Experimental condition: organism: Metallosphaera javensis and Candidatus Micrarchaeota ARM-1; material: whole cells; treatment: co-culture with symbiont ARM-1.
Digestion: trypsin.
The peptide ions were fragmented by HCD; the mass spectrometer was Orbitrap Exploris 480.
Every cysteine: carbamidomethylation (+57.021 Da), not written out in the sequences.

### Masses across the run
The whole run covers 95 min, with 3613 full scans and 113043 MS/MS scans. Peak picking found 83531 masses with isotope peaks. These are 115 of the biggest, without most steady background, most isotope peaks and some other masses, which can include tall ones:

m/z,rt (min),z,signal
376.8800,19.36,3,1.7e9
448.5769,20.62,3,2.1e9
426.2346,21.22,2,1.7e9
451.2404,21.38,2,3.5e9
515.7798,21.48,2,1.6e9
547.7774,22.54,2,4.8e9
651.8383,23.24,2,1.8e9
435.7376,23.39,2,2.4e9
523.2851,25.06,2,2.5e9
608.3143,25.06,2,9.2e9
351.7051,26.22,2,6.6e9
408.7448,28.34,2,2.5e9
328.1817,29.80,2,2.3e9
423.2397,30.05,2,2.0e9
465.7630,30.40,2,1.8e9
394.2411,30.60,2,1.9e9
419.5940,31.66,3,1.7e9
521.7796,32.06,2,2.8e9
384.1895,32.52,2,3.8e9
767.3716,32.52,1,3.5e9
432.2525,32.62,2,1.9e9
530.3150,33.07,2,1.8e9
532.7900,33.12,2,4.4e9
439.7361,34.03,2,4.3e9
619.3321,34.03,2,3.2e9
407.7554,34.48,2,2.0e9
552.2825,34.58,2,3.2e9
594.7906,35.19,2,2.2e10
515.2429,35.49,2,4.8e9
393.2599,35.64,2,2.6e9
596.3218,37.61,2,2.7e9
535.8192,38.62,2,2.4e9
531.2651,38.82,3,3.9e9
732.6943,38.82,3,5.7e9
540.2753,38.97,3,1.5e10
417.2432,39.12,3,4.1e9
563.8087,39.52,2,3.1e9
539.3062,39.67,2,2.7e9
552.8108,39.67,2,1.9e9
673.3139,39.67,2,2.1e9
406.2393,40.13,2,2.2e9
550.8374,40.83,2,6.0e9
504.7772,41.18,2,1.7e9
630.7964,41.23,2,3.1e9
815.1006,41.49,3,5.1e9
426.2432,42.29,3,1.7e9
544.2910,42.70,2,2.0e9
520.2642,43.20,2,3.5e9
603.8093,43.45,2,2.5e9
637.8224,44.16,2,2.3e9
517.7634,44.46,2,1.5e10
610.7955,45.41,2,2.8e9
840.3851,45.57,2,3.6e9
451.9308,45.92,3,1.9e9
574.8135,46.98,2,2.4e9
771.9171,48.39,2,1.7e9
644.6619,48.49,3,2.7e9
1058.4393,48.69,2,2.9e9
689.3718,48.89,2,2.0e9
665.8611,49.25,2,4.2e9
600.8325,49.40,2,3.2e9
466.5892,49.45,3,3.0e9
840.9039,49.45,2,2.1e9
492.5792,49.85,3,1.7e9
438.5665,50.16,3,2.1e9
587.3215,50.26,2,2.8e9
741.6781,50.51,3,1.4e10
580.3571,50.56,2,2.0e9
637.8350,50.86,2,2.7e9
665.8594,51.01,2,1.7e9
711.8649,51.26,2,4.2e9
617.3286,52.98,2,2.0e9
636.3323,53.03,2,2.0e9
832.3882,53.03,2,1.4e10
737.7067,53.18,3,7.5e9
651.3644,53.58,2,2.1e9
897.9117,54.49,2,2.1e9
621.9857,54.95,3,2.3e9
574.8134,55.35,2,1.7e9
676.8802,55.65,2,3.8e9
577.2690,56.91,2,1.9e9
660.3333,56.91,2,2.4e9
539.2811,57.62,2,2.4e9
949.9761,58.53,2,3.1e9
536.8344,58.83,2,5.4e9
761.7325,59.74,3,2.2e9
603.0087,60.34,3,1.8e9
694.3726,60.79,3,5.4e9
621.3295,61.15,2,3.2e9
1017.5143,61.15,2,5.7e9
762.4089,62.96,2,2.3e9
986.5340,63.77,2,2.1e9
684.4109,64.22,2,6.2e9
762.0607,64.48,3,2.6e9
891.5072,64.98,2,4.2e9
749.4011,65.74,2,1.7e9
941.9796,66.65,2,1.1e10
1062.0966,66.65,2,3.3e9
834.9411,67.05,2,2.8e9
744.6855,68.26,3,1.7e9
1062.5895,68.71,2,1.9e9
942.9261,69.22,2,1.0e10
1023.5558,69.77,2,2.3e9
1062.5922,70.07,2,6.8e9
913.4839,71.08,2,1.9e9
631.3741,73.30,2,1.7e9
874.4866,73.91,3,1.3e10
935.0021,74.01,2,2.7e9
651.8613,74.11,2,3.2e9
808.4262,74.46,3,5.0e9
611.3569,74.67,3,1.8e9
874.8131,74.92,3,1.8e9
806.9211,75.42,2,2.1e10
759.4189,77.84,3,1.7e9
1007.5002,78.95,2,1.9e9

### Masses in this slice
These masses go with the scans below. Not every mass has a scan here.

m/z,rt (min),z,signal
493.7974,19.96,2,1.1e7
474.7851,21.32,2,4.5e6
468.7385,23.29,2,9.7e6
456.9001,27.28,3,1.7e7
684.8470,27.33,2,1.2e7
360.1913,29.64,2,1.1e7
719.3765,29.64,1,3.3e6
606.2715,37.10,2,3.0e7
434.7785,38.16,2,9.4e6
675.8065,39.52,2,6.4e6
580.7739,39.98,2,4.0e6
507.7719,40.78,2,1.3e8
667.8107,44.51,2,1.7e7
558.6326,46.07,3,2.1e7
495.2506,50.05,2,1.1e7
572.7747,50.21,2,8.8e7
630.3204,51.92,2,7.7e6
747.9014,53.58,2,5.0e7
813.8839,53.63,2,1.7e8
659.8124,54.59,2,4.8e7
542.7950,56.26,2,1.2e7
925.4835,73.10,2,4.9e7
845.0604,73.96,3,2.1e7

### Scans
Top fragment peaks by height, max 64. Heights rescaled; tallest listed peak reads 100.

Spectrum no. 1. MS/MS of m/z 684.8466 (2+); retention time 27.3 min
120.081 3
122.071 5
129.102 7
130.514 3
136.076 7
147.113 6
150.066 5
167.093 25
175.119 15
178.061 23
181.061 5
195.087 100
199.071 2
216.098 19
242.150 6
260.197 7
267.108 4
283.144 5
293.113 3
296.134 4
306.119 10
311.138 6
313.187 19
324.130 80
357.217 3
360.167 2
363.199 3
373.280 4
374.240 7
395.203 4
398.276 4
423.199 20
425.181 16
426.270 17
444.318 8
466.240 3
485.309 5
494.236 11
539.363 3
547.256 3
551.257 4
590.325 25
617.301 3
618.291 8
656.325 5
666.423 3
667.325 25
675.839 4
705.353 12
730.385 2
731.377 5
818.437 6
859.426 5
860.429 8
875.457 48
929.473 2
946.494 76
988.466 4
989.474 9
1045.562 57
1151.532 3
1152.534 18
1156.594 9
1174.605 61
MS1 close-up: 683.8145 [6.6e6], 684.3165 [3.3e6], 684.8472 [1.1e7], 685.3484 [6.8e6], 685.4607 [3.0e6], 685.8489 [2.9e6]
Putative peptide: GHEVAGIDNLSTR (high, 99%)
Fragment matches: 167.093: a2; 175.119: y1; 195.087: b2; 242.150: int. AGI; 267.108: int. HE; 296.134: a3; 306.119: b3-H2O; 324.130: b3; 363.199: y3; 395.203: a4; 423.199: b4; 466.240: a5; 494.236: b5; 551.257: b6; 590.325: y5; 675.839: p-H2O²⁺; 705.353: y6; 818.437: y7; 875.457: y8; 929.473: y9-NH3; 946.494: y9; 989.474: b10-NH3; 1045.562: y10; 1156.594: y11-H2O; 1174.605: y11

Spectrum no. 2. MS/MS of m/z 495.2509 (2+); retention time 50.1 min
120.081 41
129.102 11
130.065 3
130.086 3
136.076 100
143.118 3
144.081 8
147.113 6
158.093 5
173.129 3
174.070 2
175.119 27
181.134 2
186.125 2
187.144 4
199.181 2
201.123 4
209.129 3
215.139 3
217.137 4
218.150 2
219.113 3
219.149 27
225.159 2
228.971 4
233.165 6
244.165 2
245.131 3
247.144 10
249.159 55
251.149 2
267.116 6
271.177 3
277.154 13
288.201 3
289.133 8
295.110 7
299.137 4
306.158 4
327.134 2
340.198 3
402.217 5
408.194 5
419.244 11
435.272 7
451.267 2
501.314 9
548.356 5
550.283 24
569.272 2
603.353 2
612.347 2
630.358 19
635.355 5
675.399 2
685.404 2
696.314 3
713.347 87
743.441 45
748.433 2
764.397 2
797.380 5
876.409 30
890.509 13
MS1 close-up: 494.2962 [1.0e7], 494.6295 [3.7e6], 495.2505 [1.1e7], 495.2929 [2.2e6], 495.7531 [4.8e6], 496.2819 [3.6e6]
Putative peptide: LYYMLMR (high, 99%)
Fragment matches: 136.076: Imm-Y; 158.093: y1-NH3; 175.119: y1; 217.137: int. ML-CO; 245.131: int. ML; 249.159: a2; 267.116: int. YM-CO; 277.154: b2; 289.133: y2-NH3; 295.110: int. YM; 299.137: int. YY-CO; 306.158: y2; 327.134: int. YY; 402.217: y3-NH3; 408.194: int. YML; 419.244: y3; 550.283: y4; 696.314: y5-NH3; 713.347: y5; 797.380: b6-H2O; 876.409: y6

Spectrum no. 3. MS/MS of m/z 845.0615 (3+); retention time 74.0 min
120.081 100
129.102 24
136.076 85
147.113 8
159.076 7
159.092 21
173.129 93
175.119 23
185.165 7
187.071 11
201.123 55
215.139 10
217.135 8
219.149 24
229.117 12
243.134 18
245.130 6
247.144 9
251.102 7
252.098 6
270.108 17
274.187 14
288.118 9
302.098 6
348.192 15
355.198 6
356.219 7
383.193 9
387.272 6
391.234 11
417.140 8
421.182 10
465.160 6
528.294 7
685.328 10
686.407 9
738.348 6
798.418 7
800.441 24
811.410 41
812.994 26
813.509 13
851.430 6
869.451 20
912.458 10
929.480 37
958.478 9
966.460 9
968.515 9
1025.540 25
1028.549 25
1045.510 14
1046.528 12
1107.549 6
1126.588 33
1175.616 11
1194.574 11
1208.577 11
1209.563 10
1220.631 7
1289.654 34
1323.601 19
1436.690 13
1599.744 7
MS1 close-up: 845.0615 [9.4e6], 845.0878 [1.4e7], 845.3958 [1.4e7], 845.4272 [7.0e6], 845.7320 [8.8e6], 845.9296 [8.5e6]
Putative peptide: no peptide assigned

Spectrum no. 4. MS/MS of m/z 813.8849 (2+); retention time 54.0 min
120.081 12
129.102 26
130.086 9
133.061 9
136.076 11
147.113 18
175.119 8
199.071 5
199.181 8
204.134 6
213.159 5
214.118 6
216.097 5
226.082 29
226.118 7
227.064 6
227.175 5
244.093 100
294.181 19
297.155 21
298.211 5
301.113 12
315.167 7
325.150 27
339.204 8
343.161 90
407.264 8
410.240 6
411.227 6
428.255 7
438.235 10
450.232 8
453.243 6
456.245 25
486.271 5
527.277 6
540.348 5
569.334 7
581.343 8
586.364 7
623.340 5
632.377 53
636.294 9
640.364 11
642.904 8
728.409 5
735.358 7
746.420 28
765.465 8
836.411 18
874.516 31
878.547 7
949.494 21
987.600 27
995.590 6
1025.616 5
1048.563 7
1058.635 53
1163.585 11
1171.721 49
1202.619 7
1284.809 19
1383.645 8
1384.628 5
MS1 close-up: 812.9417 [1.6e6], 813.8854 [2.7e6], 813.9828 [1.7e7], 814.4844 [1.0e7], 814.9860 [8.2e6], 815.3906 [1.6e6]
Putative peptide: DQGYDVLTVADSTSR (high, 99%)
Fragment matches: 136.076: Imm-Y; 175.119: y1; 216.097: a2; 226.082: b2-H2O; 227.064: b2-NH3; 244.093: b2; 301.113: b3; 450.232: y4; 636.294: y6; 735.358: y7; 836.411: y8; 949.494: y9; 1048.563: y10; 1163.585: y11

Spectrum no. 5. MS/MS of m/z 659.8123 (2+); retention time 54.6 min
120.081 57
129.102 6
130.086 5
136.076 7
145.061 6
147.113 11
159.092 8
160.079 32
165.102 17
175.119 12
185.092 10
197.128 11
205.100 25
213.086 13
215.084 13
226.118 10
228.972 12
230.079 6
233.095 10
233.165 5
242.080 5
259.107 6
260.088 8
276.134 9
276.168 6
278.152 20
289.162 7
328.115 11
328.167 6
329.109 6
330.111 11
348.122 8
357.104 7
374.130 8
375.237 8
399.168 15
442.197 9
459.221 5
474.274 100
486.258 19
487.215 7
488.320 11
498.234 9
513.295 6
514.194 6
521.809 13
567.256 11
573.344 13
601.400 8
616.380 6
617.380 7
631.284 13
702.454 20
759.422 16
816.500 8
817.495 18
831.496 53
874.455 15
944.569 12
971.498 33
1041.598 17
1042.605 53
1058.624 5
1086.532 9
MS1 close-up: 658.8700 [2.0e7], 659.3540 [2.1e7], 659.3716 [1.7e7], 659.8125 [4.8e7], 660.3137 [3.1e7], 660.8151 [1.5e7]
Putative peptide: MTDPDWVPVMK (high, 99%)
Fragment matches: 129.102: y1-H2O; 130.086: y1-NH3; 147.113: y1; 159.092: Imm-W; 205.100: a2; 215.084: b2-H2O; 233.095: b2; 278.152: y2; 328.115: int. DPD; 328.167: int. PVM; 330.111: b3-H2O; 348.122: b3; 399.168: int. PDW; 474.274: y4; 486.258: y8²⁺; 498.234: int. PDWV; 514.194: int. DPDW; 573.344: y5; 759.422: y6; 874.455: y7; 971.498: y8; 1086.532: y9

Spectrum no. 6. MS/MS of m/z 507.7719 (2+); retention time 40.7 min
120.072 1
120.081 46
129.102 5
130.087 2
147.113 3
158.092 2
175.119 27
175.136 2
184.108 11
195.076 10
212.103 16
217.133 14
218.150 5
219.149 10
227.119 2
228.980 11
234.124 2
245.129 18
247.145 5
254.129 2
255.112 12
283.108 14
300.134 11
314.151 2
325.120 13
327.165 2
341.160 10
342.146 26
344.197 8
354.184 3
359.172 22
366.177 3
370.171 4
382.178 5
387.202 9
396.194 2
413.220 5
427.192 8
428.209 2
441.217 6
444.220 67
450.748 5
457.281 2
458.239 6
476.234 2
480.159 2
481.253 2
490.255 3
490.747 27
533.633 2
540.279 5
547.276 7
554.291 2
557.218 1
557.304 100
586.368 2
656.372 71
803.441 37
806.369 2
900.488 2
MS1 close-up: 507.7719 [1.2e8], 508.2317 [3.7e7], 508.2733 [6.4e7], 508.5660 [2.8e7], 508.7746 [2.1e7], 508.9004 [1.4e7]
Putative peptide: NPFVLGPDR (high, 99%)
Fragment matches: 120.081: Imm-F; 158.092: y1-NH3; 175.119: y1; 184.108: a2; 195.076: b2-NH3; 212.103: b2; 217.133: int. PF-CO; 219.149: int. FV-CO; 245.129: int. PF; 247.145: int. FV; 341.160: b3-H2O; 342.146: b3-NH3; 344.197: int. PFV; 359.172: b3; 370.171: y3-NH3; 387.202: y3; 427.192: y4-NH3; 441.217: b4-NH3; 444.220: y4; 450.748: y8²⁺; 457.281: int. PFVL; 458.239: b4; 540.279: y5-NH3; 557.304: y5; 656.372: y6; 803.441: y7; 900.488: y8

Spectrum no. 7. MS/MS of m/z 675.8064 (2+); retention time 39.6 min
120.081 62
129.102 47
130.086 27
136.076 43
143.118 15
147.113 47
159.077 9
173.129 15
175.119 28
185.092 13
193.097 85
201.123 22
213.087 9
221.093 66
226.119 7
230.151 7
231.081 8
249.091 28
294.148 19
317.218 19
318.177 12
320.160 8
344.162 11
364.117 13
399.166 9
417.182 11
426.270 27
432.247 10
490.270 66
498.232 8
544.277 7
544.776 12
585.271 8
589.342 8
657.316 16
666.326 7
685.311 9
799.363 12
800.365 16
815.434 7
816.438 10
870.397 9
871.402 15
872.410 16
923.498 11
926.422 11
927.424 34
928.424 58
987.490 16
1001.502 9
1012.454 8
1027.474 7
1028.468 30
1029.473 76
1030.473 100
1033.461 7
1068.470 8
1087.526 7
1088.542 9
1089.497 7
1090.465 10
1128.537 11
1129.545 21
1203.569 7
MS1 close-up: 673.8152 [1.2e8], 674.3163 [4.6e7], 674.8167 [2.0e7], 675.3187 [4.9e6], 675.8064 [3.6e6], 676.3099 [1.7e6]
Putative peptide: M[Oxidation]TDPDWVPVM[Oxidation]K (high, 99%)
Fragment matches: 129.102: y1-H2O; 130.086: y1-NH3; 147.113: y1; 185.092: b2-CH4SO; 221.093: a2; 230.151: y2-CH4SO; 231.081: b2-H2O; 249.091: b2; 294.148: y2; 344.162: int. PVM[Oxidation]; 364.117: b3; 399.166: int. PDW; 426.270: y4-CH4SO; 490.270: y4; 498.232: int. PDWV; 589.342: y5; 923.498: y8-CH4SO; 987.490: y8; 1203.569: y10

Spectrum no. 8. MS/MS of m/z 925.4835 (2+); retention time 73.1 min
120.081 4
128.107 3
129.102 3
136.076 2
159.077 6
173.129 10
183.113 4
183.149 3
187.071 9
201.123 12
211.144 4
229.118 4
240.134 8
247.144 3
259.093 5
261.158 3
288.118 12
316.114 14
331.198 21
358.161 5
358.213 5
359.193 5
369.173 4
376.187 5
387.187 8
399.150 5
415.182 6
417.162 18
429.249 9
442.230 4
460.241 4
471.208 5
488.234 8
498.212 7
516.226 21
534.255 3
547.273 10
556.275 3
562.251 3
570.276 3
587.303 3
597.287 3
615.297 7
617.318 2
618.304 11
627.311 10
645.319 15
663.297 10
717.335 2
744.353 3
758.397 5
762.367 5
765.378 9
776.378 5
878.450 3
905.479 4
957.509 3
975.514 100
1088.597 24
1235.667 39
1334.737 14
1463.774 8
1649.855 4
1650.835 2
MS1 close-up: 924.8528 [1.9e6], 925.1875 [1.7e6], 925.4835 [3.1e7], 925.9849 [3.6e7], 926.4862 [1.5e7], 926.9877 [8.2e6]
Putative peptide: none found

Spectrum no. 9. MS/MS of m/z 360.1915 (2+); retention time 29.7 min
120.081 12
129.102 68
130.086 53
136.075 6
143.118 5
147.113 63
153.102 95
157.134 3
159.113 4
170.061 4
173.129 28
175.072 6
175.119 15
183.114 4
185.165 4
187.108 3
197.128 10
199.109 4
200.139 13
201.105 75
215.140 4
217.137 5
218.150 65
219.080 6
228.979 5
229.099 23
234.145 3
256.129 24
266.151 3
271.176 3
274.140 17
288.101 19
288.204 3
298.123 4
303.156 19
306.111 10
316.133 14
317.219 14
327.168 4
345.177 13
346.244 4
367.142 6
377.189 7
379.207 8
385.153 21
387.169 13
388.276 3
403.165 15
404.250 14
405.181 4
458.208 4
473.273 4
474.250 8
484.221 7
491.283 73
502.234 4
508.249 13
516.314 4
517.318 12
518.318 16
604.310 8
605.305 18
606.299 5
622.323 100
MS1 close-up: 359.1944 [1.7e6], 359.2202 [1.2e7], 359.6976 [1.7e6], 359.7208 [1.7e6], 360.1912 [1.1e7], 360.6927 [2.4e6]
Putative peptide: PMSSVAK (high, 99%)
Fragment matches: 129.102: y1-H2O; 130.086: y1-NH3; 147.113: y1; 159.113: int. SV-CO; 175.072: int. SS; 187.108: int. SV; 200.139: y2-H2O; 201.105: a2; 218.150: y2; 219.080: int. MS; 229.099: b2; 256.129: int. SSV-H2O; 274.140: int. SSV; 288.101: int. MSS-H2O; 298.123: b3-H2O; 306.111: int. MSS; 316.133: b3; 317.219: y3; 345.177: int. SSVA; 385.153: b4-H2O; 403.165: b4; 404.250: y4; 405.181: int. MSSV; 473.273: y5-H2O; 484.221: b5-H2O; 491.283: y5; 502.234: b5; 604.310: y6-H2O; 622.323: y6

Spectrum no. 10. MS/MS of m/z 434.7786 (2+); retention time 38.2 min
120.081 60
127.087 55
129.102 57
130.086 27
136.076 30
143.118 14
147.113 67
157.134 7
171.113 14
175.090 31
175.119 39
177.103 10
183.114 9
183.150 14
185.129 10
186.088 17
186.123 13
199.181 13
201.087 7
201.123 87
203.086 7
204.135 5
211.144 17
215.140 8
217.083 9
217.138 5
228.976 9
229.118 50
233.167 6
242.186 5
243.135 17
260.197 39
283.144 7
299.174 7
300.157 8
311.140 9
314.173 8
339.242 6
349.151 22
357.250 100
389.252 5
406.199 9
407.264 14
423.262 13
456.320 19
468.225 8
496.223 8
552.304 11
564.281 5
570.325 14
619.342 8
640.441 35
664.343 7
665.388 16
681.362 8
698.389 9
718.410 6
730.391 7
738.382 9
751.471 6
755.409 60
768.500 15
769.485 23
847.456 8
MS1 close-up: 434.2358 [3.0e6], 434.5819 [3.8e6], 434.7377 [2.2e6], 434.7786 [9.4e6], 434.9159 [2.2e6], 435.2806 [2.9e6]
Putative peptide: VEAIVPLK (high, 99%)
Fragment matches: 129.102: y1-H2O; 130.086: y1-NH3; 147.113: y1; 201.123: a2; 229.118: b2; 242.186: y2-H2O; 260.197: y2; 300.157: b3; 314.173: int. EAI; 339.242: y3-H2O; 357.250: y3; 456.320: y4; 640.441: y6; 751.471: y7-H2O; 769.485: y7

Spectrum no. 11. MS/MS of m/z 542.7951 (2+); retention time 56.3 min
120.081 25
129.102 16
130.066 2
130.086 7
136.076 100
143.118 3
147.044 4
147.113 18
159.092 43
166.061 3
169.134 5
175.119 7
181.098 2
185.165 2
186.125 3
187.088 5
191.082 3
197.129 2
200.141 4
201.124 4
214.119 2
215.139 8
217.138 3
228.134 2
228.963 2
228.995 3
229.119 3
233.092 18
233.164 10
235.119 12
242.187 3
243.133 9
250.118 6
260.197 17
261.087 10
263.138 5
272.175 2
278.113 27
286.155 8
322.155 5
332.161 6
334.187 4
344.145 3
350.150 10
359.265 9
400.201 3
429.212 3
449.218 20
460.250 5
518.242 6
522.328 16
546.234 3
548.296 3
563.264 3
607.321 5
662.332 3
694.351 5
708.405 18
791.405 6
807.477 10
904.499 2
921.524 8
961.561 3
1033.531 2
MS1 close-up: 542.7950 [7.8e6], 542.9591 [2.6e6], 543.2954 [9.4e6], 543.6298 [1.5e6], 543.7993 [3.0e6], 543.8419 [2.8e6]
Putative peptide: YNVWYVLK (high, 99%)
Fragment matches: 129.102: y1-H2O; 130.086: y1-NH3; 136.076: Imm-Y; 147.113: y1; 159.092: Imm-W; 186.125: int. NV-CO; 214.119: int. NV; 242.187: y2-H2O; 250.118: a2; 260.197: y2; 261.087: b2-NH3; 263.138: int. YV; 278.113: b2; 286.155: int. VW; 322.155: int. WY-CO; 350.150: int. WY; 359.265: y3; 400.201: int. NVW; 449.218: int. VWY; 522.328: y4; 546.234: b4-NH3; 563.264: b4; 708.405: y5; 807.477: y6; 904.499: y7-NH3; 921.524: y7

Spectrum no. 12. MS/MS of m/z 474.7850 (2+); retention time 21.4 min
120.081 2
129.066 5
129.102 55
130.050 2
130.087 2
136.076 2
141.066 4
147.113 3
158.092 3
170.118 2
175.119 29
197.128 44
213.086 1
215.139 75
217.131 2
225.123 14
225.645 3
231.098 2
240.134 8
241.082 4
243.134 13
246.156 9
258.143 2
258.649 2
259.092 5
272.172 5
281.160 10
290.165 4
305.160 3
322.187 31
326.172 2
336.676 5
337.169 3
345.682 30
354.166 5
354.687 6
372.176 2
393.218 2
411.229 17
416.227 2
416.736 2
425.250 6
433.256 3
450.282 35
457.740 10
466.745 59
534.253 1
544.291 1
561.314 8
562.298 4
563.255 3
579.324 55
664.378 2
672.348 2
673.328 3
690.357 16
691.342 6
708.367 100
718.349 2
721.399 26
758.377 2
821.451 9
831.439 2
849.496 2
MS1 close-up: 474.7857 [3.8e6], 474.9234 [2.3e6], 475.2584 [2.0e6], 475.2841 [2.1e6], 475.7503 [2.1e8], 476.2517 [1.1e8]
Putative peptide: no confident match

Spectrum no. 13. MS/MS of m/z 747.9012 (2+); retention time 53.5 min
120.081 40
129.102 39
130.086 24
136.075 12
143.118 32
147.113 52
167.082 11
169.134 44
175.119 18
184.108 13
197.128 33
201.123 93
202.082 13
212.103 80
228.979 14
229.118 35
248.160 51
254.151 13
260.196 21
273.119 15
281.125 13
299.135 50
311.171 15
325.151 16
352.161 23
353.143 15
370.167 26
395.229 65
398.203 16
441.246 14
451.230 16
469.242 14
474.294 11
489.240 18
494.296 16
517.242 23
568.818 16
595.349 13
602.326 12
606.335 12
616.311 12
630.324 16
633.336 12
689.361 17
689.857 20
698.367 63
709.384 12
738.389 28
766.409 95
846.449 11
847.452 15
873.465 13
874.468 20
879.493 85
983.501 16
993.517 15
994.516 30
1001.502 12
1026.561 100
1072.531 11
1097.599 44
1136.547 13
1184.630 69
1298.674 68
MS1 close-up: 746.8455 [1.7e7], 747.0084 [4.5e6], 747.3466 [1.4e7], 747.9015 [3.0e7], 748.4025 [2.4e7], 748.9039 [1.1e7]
Putative peptide: VPNSAFLGNTVFTK (high, 99%)
Fragment matches: 120.081: Imm-F; 129.102: y1-H2O; 130.086: y1-NH3; 147.113: y1; 169.134: a2; 184.108: int. PN-CO; 197.128: b2; 201.123: int. TV; 202.082: int. NS; 212.103: int. PN; 248.160: y2; 273.119: int. NSA; 281.125: int. PNS-H2O; 299.135: int. PNS; 311.171: b3; 395.229: y3; 398.203: b4; 441.246: a5; 451.230: b5-H2O; 469.242: b5; 494.296: y4; 517.242: int. PNSAF; 595.349: y5; 616.311: b6; 630.324: int. PNSAFL; 689.361: y13-H2O²⁺; 689.857: y13-NH3²⁺; 698.367: y13²⁺; 709.384: y6; 766.409: y7; 879.493: y8; 983.501: b10-H2O; 1001.502: b10; 1026.561: y9; 1097.599: y10; 1184.630: y11; 1298.674: y12

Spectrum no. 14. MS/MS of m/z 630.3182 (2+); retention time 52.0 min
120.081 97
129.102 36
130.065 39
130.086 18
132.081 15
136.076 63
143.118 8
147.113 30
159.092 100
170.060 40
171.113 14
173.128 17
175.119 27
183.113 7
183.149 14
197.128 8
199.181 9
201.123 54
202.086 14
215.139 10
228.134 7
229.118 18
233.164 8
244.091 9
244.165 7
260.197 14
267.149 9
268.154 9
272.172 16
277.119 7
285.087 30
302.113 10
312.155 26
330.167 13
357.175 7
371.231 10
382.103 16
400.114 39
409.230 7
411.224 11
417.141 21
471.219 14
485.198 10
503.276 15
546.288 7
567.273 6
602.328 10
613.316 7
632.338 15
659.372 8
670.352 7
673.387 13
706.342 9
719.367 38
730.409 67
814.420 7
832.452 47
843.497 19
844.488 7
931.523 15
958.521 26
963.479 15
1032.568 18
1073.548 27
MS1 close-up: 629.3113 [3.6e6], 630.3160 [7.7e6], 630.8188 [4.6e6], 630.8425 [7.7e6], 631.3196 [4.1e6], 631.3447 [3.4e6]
Putative peptide: WDDIGGLNEIK (high, 99%)
Fragment matches: 129.102: y1-H2O; 130.086: y1-NH3; 147.113: y1; 159.092: Imm-W; 228.134: int. IGG; 260.197: y2; 302.113: b2; 357.175: int. LNE; 371.231: y3-H2O; 417.141: b3; 673.387: y6; 730.409: y7; 843.497: y8; 958.521: y9; 1073.548: y10

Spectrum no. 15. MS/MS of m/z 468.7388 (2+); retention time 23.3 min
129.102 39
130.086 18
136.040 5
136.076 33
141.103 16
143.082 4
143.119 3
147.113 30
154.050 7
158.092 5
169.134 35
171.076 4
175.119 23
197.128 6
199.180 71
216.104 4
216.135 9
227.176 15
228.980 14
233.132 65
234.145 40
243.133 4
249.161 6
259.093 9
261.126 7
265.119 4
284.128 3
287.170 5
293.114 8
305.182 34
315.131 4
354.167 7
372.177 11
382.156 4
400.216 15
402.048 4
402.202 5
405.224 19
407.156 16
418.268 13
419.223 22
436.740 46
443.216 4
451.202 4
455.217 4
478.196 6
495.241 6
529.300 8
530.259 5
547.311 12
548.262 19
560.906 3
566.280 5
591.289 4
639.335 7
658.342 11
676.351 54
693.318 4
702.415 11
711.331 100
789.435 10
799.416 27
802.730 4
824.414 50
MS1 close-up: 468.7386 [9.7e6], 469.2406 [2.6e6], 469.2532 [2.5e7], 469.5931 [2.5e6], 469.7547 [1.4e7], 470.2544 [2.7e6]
Putative peptide: M[Oxidation]IEELASK (high, 99%)
Fragment matches: 129.102: y1-H2O; 130.086: y1-NH3; 147.113: y1; 197.128: b2-CH4SO; 216.135: y2-H2O; 233.132: a2; 234.145: y2; 261.126: b2; 287.170: y3-H2O; 305.182: y3; 354.167: int. IEE-H2O; 372.177: int. IEE; 418.268: y4; 436.740: p-CH4SO²⁺; 443.216: int. EELA; 455.217: b4-CH4SO; 529.300: y5-H2O; 547.311: y5; 639.335: b6-CH4SO; 658.342: y6-H2O; 676.351: y6; 789.435: y7

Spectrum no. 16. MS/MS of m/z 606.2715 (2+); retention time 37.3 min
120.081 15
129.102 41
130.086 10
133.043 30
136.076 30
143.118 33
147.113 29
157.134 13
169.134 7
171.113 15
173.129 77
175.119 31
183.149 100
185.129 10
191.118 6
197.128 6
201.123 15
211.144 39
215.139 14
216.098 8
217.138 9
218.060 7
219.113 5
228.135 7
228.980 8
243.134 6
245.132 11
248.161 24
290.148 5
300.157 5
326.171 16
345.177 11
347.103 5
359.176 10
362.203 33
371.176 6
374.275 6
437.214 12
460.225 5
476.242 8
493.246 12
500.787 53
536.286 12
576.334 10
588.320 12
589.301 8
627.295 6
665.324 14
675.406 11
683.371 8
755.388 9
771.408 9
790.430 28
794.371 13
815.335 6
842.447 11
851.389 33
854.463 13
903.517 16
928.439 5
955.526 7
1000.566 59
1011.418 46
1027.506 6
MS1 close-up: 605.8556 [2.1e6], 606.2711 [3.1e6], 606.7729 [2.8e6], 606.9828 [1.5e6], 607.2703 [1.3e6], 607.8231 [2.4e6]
Putative peptide: SICGEEVFDR (high, 99%)
Fragment matches: 120.081: Imm-F; 133.043: Imm-C(cam); 173.129: a2; 175.119: y1; 201.123: b2; 290.148: y2; 347.103: int. CGE; 437.214: y3; 536.286: y4; 665.324: y5; 794.371: y6; 851.389: y7; 1011.418: y8

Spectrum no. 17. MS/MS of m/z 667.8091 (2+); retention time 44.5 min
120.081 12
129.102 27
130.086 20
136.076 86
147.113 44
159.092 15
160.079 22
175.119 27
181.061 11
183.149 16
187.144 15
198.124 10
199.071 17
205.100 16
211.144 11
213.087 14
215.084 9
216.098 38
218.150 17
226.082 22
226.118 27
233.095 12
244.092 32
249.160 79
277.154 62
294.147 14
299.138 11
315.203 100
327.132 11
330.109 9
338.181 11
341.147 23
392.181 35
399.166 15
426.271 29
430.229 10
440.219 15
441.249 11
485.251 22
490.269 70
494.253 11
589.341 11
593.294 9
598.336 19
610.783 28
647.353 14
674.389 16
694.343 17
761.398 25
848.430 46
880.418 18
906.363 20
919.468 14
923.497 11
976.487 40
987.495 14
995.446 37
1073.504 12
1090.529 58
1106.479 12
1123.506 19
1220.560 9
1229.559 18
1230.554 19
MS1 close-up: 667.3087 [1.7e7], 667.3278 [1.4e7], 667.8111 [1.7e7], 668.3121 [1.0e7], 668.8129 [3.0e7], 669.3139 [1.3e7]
Against scan 7, the neutral mass is about 15.99 Da lighter. Recurring here: scan 7's y1, y2, y4, y5 and y8. Shifted by that mass: scan 7's b2 to 233.095.
Putative peptide: MTDPDWVPVM[Oxidation]K (high, 99%)
Fragment matches: 129.102: y1-H2O; 130.086: y1-NH3; 147.113: y1; 159.092: Imm-W; 205.100: a2; 215.084: b2-H2O; 233.095: b2; 294.147: y2; 330.109: b3-H2O; 426.271: y4-CH4SO; 485.251: y8-H2O²⁺; 490.269: y4; 494.253: y8²⁺; 589.341: y5; 923.497: y8-CH4SO; 987.495: y8
Looks chimeric with: LPQDWTYDPAK, charge 2, m/z 667.33; its peaks: 211.144: b2; 218.150: y2; 315.203: y3; 430.229: y4; 593.294: y5; 694.343: y6; 880.418: y7; 995.446: y8; 1123.506: y9; 1220.560: y10

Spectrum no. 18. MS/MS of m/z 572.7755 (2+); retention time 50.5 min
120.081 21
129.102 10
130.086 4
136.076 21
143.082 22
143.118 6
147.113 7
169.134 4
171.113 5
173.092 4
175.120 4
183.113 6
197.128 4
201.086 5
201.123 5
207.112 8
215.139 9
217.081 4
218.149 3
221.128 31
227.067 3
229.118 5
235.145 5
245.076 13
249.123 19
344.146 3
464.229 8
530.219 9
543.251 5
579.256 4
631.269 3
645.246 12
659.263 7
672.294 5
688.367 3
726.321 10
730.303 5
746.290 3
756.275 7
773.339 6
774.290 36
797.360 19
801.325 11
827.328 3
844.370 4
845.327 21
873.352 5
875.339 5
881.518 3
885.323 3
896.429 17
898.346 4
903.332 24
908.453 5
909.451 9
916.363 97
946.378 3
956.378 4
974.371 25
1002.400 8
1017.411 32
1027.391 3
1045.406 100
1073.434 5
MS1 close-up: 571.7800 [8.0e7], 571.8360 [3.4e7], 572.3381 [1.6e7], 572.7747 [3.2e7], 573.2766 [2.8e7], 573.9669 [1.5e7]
Putative peptide: TFVAFDAMSR (high, 99%)
Fragment matches: 120.081: Imm-F; 175.120: y1; 221.128: a2; 249.123: b2; 464.229: y4; 579.256: y5; 726.321: y6; 797.360: y7; 896.429: y8

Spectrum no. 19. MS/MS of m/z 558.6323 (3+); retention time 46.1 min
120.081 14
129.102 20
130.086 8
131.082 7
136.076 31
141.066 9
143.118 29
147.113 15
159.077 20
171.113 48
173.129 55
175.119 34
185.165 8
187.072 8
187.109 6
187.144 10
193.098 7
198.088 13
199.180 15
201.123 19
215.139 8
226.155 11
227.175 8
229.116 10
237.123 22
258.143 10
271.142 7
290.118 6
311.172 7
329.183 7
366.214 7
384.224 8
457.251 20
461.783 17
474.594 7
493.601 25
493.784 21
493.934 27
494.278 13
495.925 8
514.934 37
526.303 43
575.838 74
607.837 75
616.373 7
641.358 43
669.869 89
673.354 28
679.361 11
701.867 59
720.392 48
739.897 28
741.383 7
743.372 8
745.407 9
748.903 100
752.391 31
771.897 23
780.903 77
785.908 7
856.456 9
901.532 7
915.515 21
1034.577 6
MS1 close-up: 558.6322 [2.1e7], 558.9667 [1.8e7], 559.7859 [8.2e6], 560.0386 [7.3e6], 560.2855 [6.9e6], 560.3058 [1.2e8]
Putative peptide: LGTGMVELLM[Oxidation]RPANR (high, 99%)
Fragment matches: 143.118: a2; 171.113: b2; 175.119: y1; 290.118: int. TGM; 311.172: b4-H2O; 329.183: b4; 457.251: y4; 461.783: y8-CH4SO²⁺; 493.784: y8²⁺; 575.838: y10-CH4SO²⁺; 607.837: y10²⁺; 641.358: y11-CH4SO²⁺; 669.869: y12-CH4SO²⁺; 673.354: y11²⁺; 701.867: y12²⁺; 720.392: y13-CH4SO²⁺; 741.383: b14-H2O²⁺; 748.903: y14-CH4SO²⁺; 752.391: y13²⁺; 771.897: y14-H2O²⁺; 780.903: y14²⁺

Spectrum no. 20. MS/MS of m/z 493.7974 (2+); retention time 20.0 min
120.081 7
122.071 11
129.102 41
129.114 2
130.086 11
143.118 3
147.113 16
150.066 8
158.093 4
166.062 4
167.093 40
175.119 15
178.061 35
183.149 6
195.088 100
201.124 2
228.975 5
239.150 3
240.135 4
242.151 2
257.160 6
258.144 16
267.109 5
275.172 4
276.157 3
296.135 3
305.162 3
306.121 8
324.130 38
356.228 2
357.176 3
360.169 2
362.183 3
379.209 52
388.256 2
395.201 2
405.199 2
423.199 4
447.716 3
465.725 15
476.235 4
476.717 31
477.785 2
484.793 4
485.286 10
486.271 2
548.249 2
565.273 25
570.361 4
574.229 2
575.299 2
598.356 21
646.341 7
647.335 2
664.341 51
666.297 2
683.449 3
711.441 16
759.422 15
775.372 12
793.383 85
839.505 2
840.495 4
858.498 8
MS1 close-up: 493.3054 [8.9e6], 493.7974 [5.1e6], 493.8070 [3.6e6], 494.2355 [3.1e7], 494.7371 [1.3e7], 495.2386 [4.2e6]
Putative peptide: KVLAVAEEK (high, 99%)
Fragment matches: 129.102: y1-H2O; 130.086: y1-NH3; 147.113: y1; 258.144: y2-H2O; 276.157: y2; 356.228: b7²⁺; 405.199: y3; 476.235: y4; 484.793: p-H2O²⁺; 485.286: p-NH3²⁺; 575.299: y5; 646.341: y6; 683.449: a7; 711.441: b7; 759.422: y7; 840.495: b8; 858.498: y8

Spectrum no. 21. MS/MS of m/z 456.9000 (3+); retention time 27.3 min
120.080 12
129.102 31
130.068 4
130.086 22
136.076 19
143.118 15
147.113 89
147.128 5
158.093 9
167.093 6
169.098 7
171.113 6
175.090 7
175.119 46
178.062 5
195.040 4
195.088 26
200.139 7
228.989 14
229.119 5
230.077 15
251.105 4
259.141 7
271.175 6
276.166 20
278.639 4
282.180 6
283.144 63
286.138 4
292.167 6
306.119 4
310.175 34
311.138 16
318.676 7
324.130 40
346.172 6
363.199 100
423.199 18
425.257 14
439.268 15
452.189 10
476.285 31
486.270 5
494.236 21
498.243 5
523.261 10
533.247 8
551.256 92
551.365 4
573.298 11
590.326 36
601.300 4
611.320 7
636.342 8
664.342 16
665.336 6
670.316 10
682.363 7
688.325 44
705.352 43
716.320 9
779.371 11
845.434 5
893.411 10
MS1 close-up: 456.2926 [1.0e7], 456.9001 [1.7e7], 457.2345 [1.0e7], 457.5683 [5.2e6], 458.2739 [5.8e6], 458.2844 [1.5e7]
The same neutral mass as scan 1, in a different charge state and at about the same time. Recurring here: scan 1's b3, b4, b5, b6, y1, y3, y5 and y6.
Putative peptide: GHEVAGIDNLSTR (high, 99%)
Fragment matches: 143.118: int. VA-CO; 158.093: y1-NH3; 167.093: a2; 171.113: int. VA; 175.119: y1; 195.088: b2; 229.119: int. EV; 230.077: int. DN; 259.141: y2-NH3; 276.166: y2; 286.138: int. GID; 306.119: b3-H2O; 324.130: b3; 346.172: y3-NH3; 363.199: y3; 423.199: b4; 476.285: y4; 494.236: b5; 523.261: a6; 533.247: b6-H2O; 551.256: b6; 573.298: y5-NH3; 590.326: y5; 636.342: a7; 664.342: b7; 688.325: y6-NH3; 705.352: y6; 779.371: b8; 893.411: b9

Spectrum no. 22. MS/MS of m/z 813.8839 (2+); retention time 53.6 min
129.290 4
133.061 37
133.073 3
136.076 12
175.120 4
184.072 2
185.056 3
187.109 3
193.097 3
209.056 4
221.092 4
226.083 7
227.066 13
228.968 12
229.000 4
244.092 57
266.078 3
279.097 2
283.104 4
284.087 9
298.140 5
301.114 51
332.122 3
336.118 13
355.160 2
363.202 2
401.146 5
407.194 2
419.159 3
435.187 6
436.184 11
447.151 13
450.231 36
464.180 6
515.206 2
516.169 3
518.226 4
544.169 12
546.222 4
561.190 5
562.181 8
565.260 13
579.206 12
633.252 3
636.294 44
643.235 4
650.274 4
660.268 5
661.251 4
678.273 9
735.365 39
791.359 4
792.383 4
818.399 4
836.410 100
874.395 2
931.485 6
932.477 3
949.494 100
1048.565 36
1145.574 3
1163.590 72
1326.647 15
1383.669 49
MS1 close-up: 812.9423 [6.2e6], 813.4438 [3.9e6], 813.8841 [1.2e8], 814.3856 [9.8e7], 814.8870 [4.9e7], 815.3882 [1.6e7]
Same precursor as scan 4 and at about the same time. Recurring here: that scan's y1, y4, y6, y7, y8, y9, y10 and y11.
Putative peptide: DQGYDVLTVADSTSR (high, 99%)
Fragment matches: 136.076: Imm-Y; 175.120: y1; 193.097: int. GY-CO; 221.092: int. GY; 226.083: b2-H2O; 227.066: b2-NH3; 244.092: b2; 279.097: int. YD; 283.104: b3-H2O; 284.087: b3-NH3; 301.114: b3; 336.118: int. GYD; 363.202: y3; 435.187: int. GYDV; 436.184: a4; 447.151: b4-NH3; 450.231: y4; 464.180: b4; 561.190: b5-H2O; 562.181: b5-NH3; 565.260: y5; 579.206: b5; 636.294: y6; 650.274: a6; 660.268: b6-H2O; 661.251: b6-NH3; 678.273: b6; 735.365: y7; 791.359: b7; 818.399: y8-H2O; 836.410: y8; 874.395: b8-H2O; 931.485: y9-H2O; 932.477: y9-NH3; 949.494: y9; 1048.565: y10; 1145.574: y11-H2O; 1163.590: y11; 1326.647: y12; 1383.669: y13

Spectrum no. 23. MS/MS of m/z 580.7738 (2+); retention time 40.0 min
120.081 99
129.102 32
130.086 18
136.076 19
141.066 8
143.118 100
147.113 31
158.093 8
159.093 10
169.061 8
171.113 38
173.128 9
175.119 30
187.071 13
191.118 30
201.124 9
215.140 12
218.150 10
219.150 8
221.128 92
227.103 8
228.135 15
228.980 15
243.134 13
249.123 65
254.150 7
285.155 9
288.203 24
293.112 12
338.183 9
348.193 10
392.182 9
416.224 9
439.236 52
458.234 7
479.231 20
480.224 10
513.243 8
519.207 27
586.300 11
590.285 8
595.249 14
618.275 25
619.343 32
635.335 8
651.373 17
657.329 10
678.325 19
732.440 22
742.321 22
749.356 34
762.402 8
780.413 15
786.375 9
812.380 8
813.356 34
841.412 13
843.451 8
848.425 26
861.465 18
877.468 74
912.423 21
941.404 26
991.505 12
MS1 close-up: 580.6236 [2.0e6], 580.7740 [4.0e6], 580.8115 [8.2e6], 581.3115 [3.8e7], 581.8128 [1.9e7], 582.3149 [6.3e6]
Against scan 18, this peptide measures about 16.00 Da heavier. Shared peaks include that scan's b2 and y1. Moved by the same mass: scan 18's y4 to 480.224, y5 to 595.249, y6 to 742.321, y7 to 813.356, y8 to 912.423.
Putative peptide: TFVAFDAM[Oxidation]SR (high, 99%)
Fragment matches: 120.081: Imm-F; 158.093: y1-NH3; 175.119: y1; 221.128: a2; 249.123: b2; 348.193: b3; 416.224: y4-CH4SO; 480.224: y4; 595.249: y5; 678.325: y6-CH4SO; 742.321: y6; 749.356: y7-CH4SO; 813.356: y7; 848.425: y8-CH4SO; 912.423: y8

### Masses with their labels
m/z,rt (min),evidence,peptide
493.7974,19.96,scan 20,KVLAVAEEK
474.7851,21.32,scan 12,not assigned
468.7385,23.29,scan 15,M[Oxidation]IEELASK
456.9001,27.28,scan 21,GHEVAGIDNLSTR
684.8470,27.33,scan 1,GHEVAGIDNLSTR
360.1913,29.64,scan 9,PMSSVAK
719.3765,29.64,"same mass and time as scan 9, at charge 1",PMSSVAK
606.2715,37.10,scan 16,SICGEEVFDR
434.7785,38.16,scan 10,VEAIVPLK
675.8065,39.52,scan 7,M[Oxidation]TDPDWVPVM[Oxidation]K
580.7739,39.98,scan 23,TFVAFDAM[Oxidation]SR
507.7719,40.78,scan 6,NPFVLGPDR
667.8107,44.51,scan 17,MTDPDWVPVM[Oxidation]K
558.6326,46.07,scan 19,LGTGMVELLM[Oxidation]RPANR
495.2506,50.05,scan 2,LYYMLMR
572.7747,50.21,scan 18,TFVAFDAMSR
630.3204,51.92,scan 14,WDDIGGLNEIK
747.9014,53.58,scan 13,VPNSAFLGNTVFTK
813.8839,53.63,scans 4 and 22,DQGYDVLTVADSTSR
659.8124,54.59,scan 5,MTDPDWVPVMK
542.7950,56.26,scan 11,YNVWYVLK
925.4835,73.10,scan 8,not assigned
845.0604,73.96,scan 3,not assigned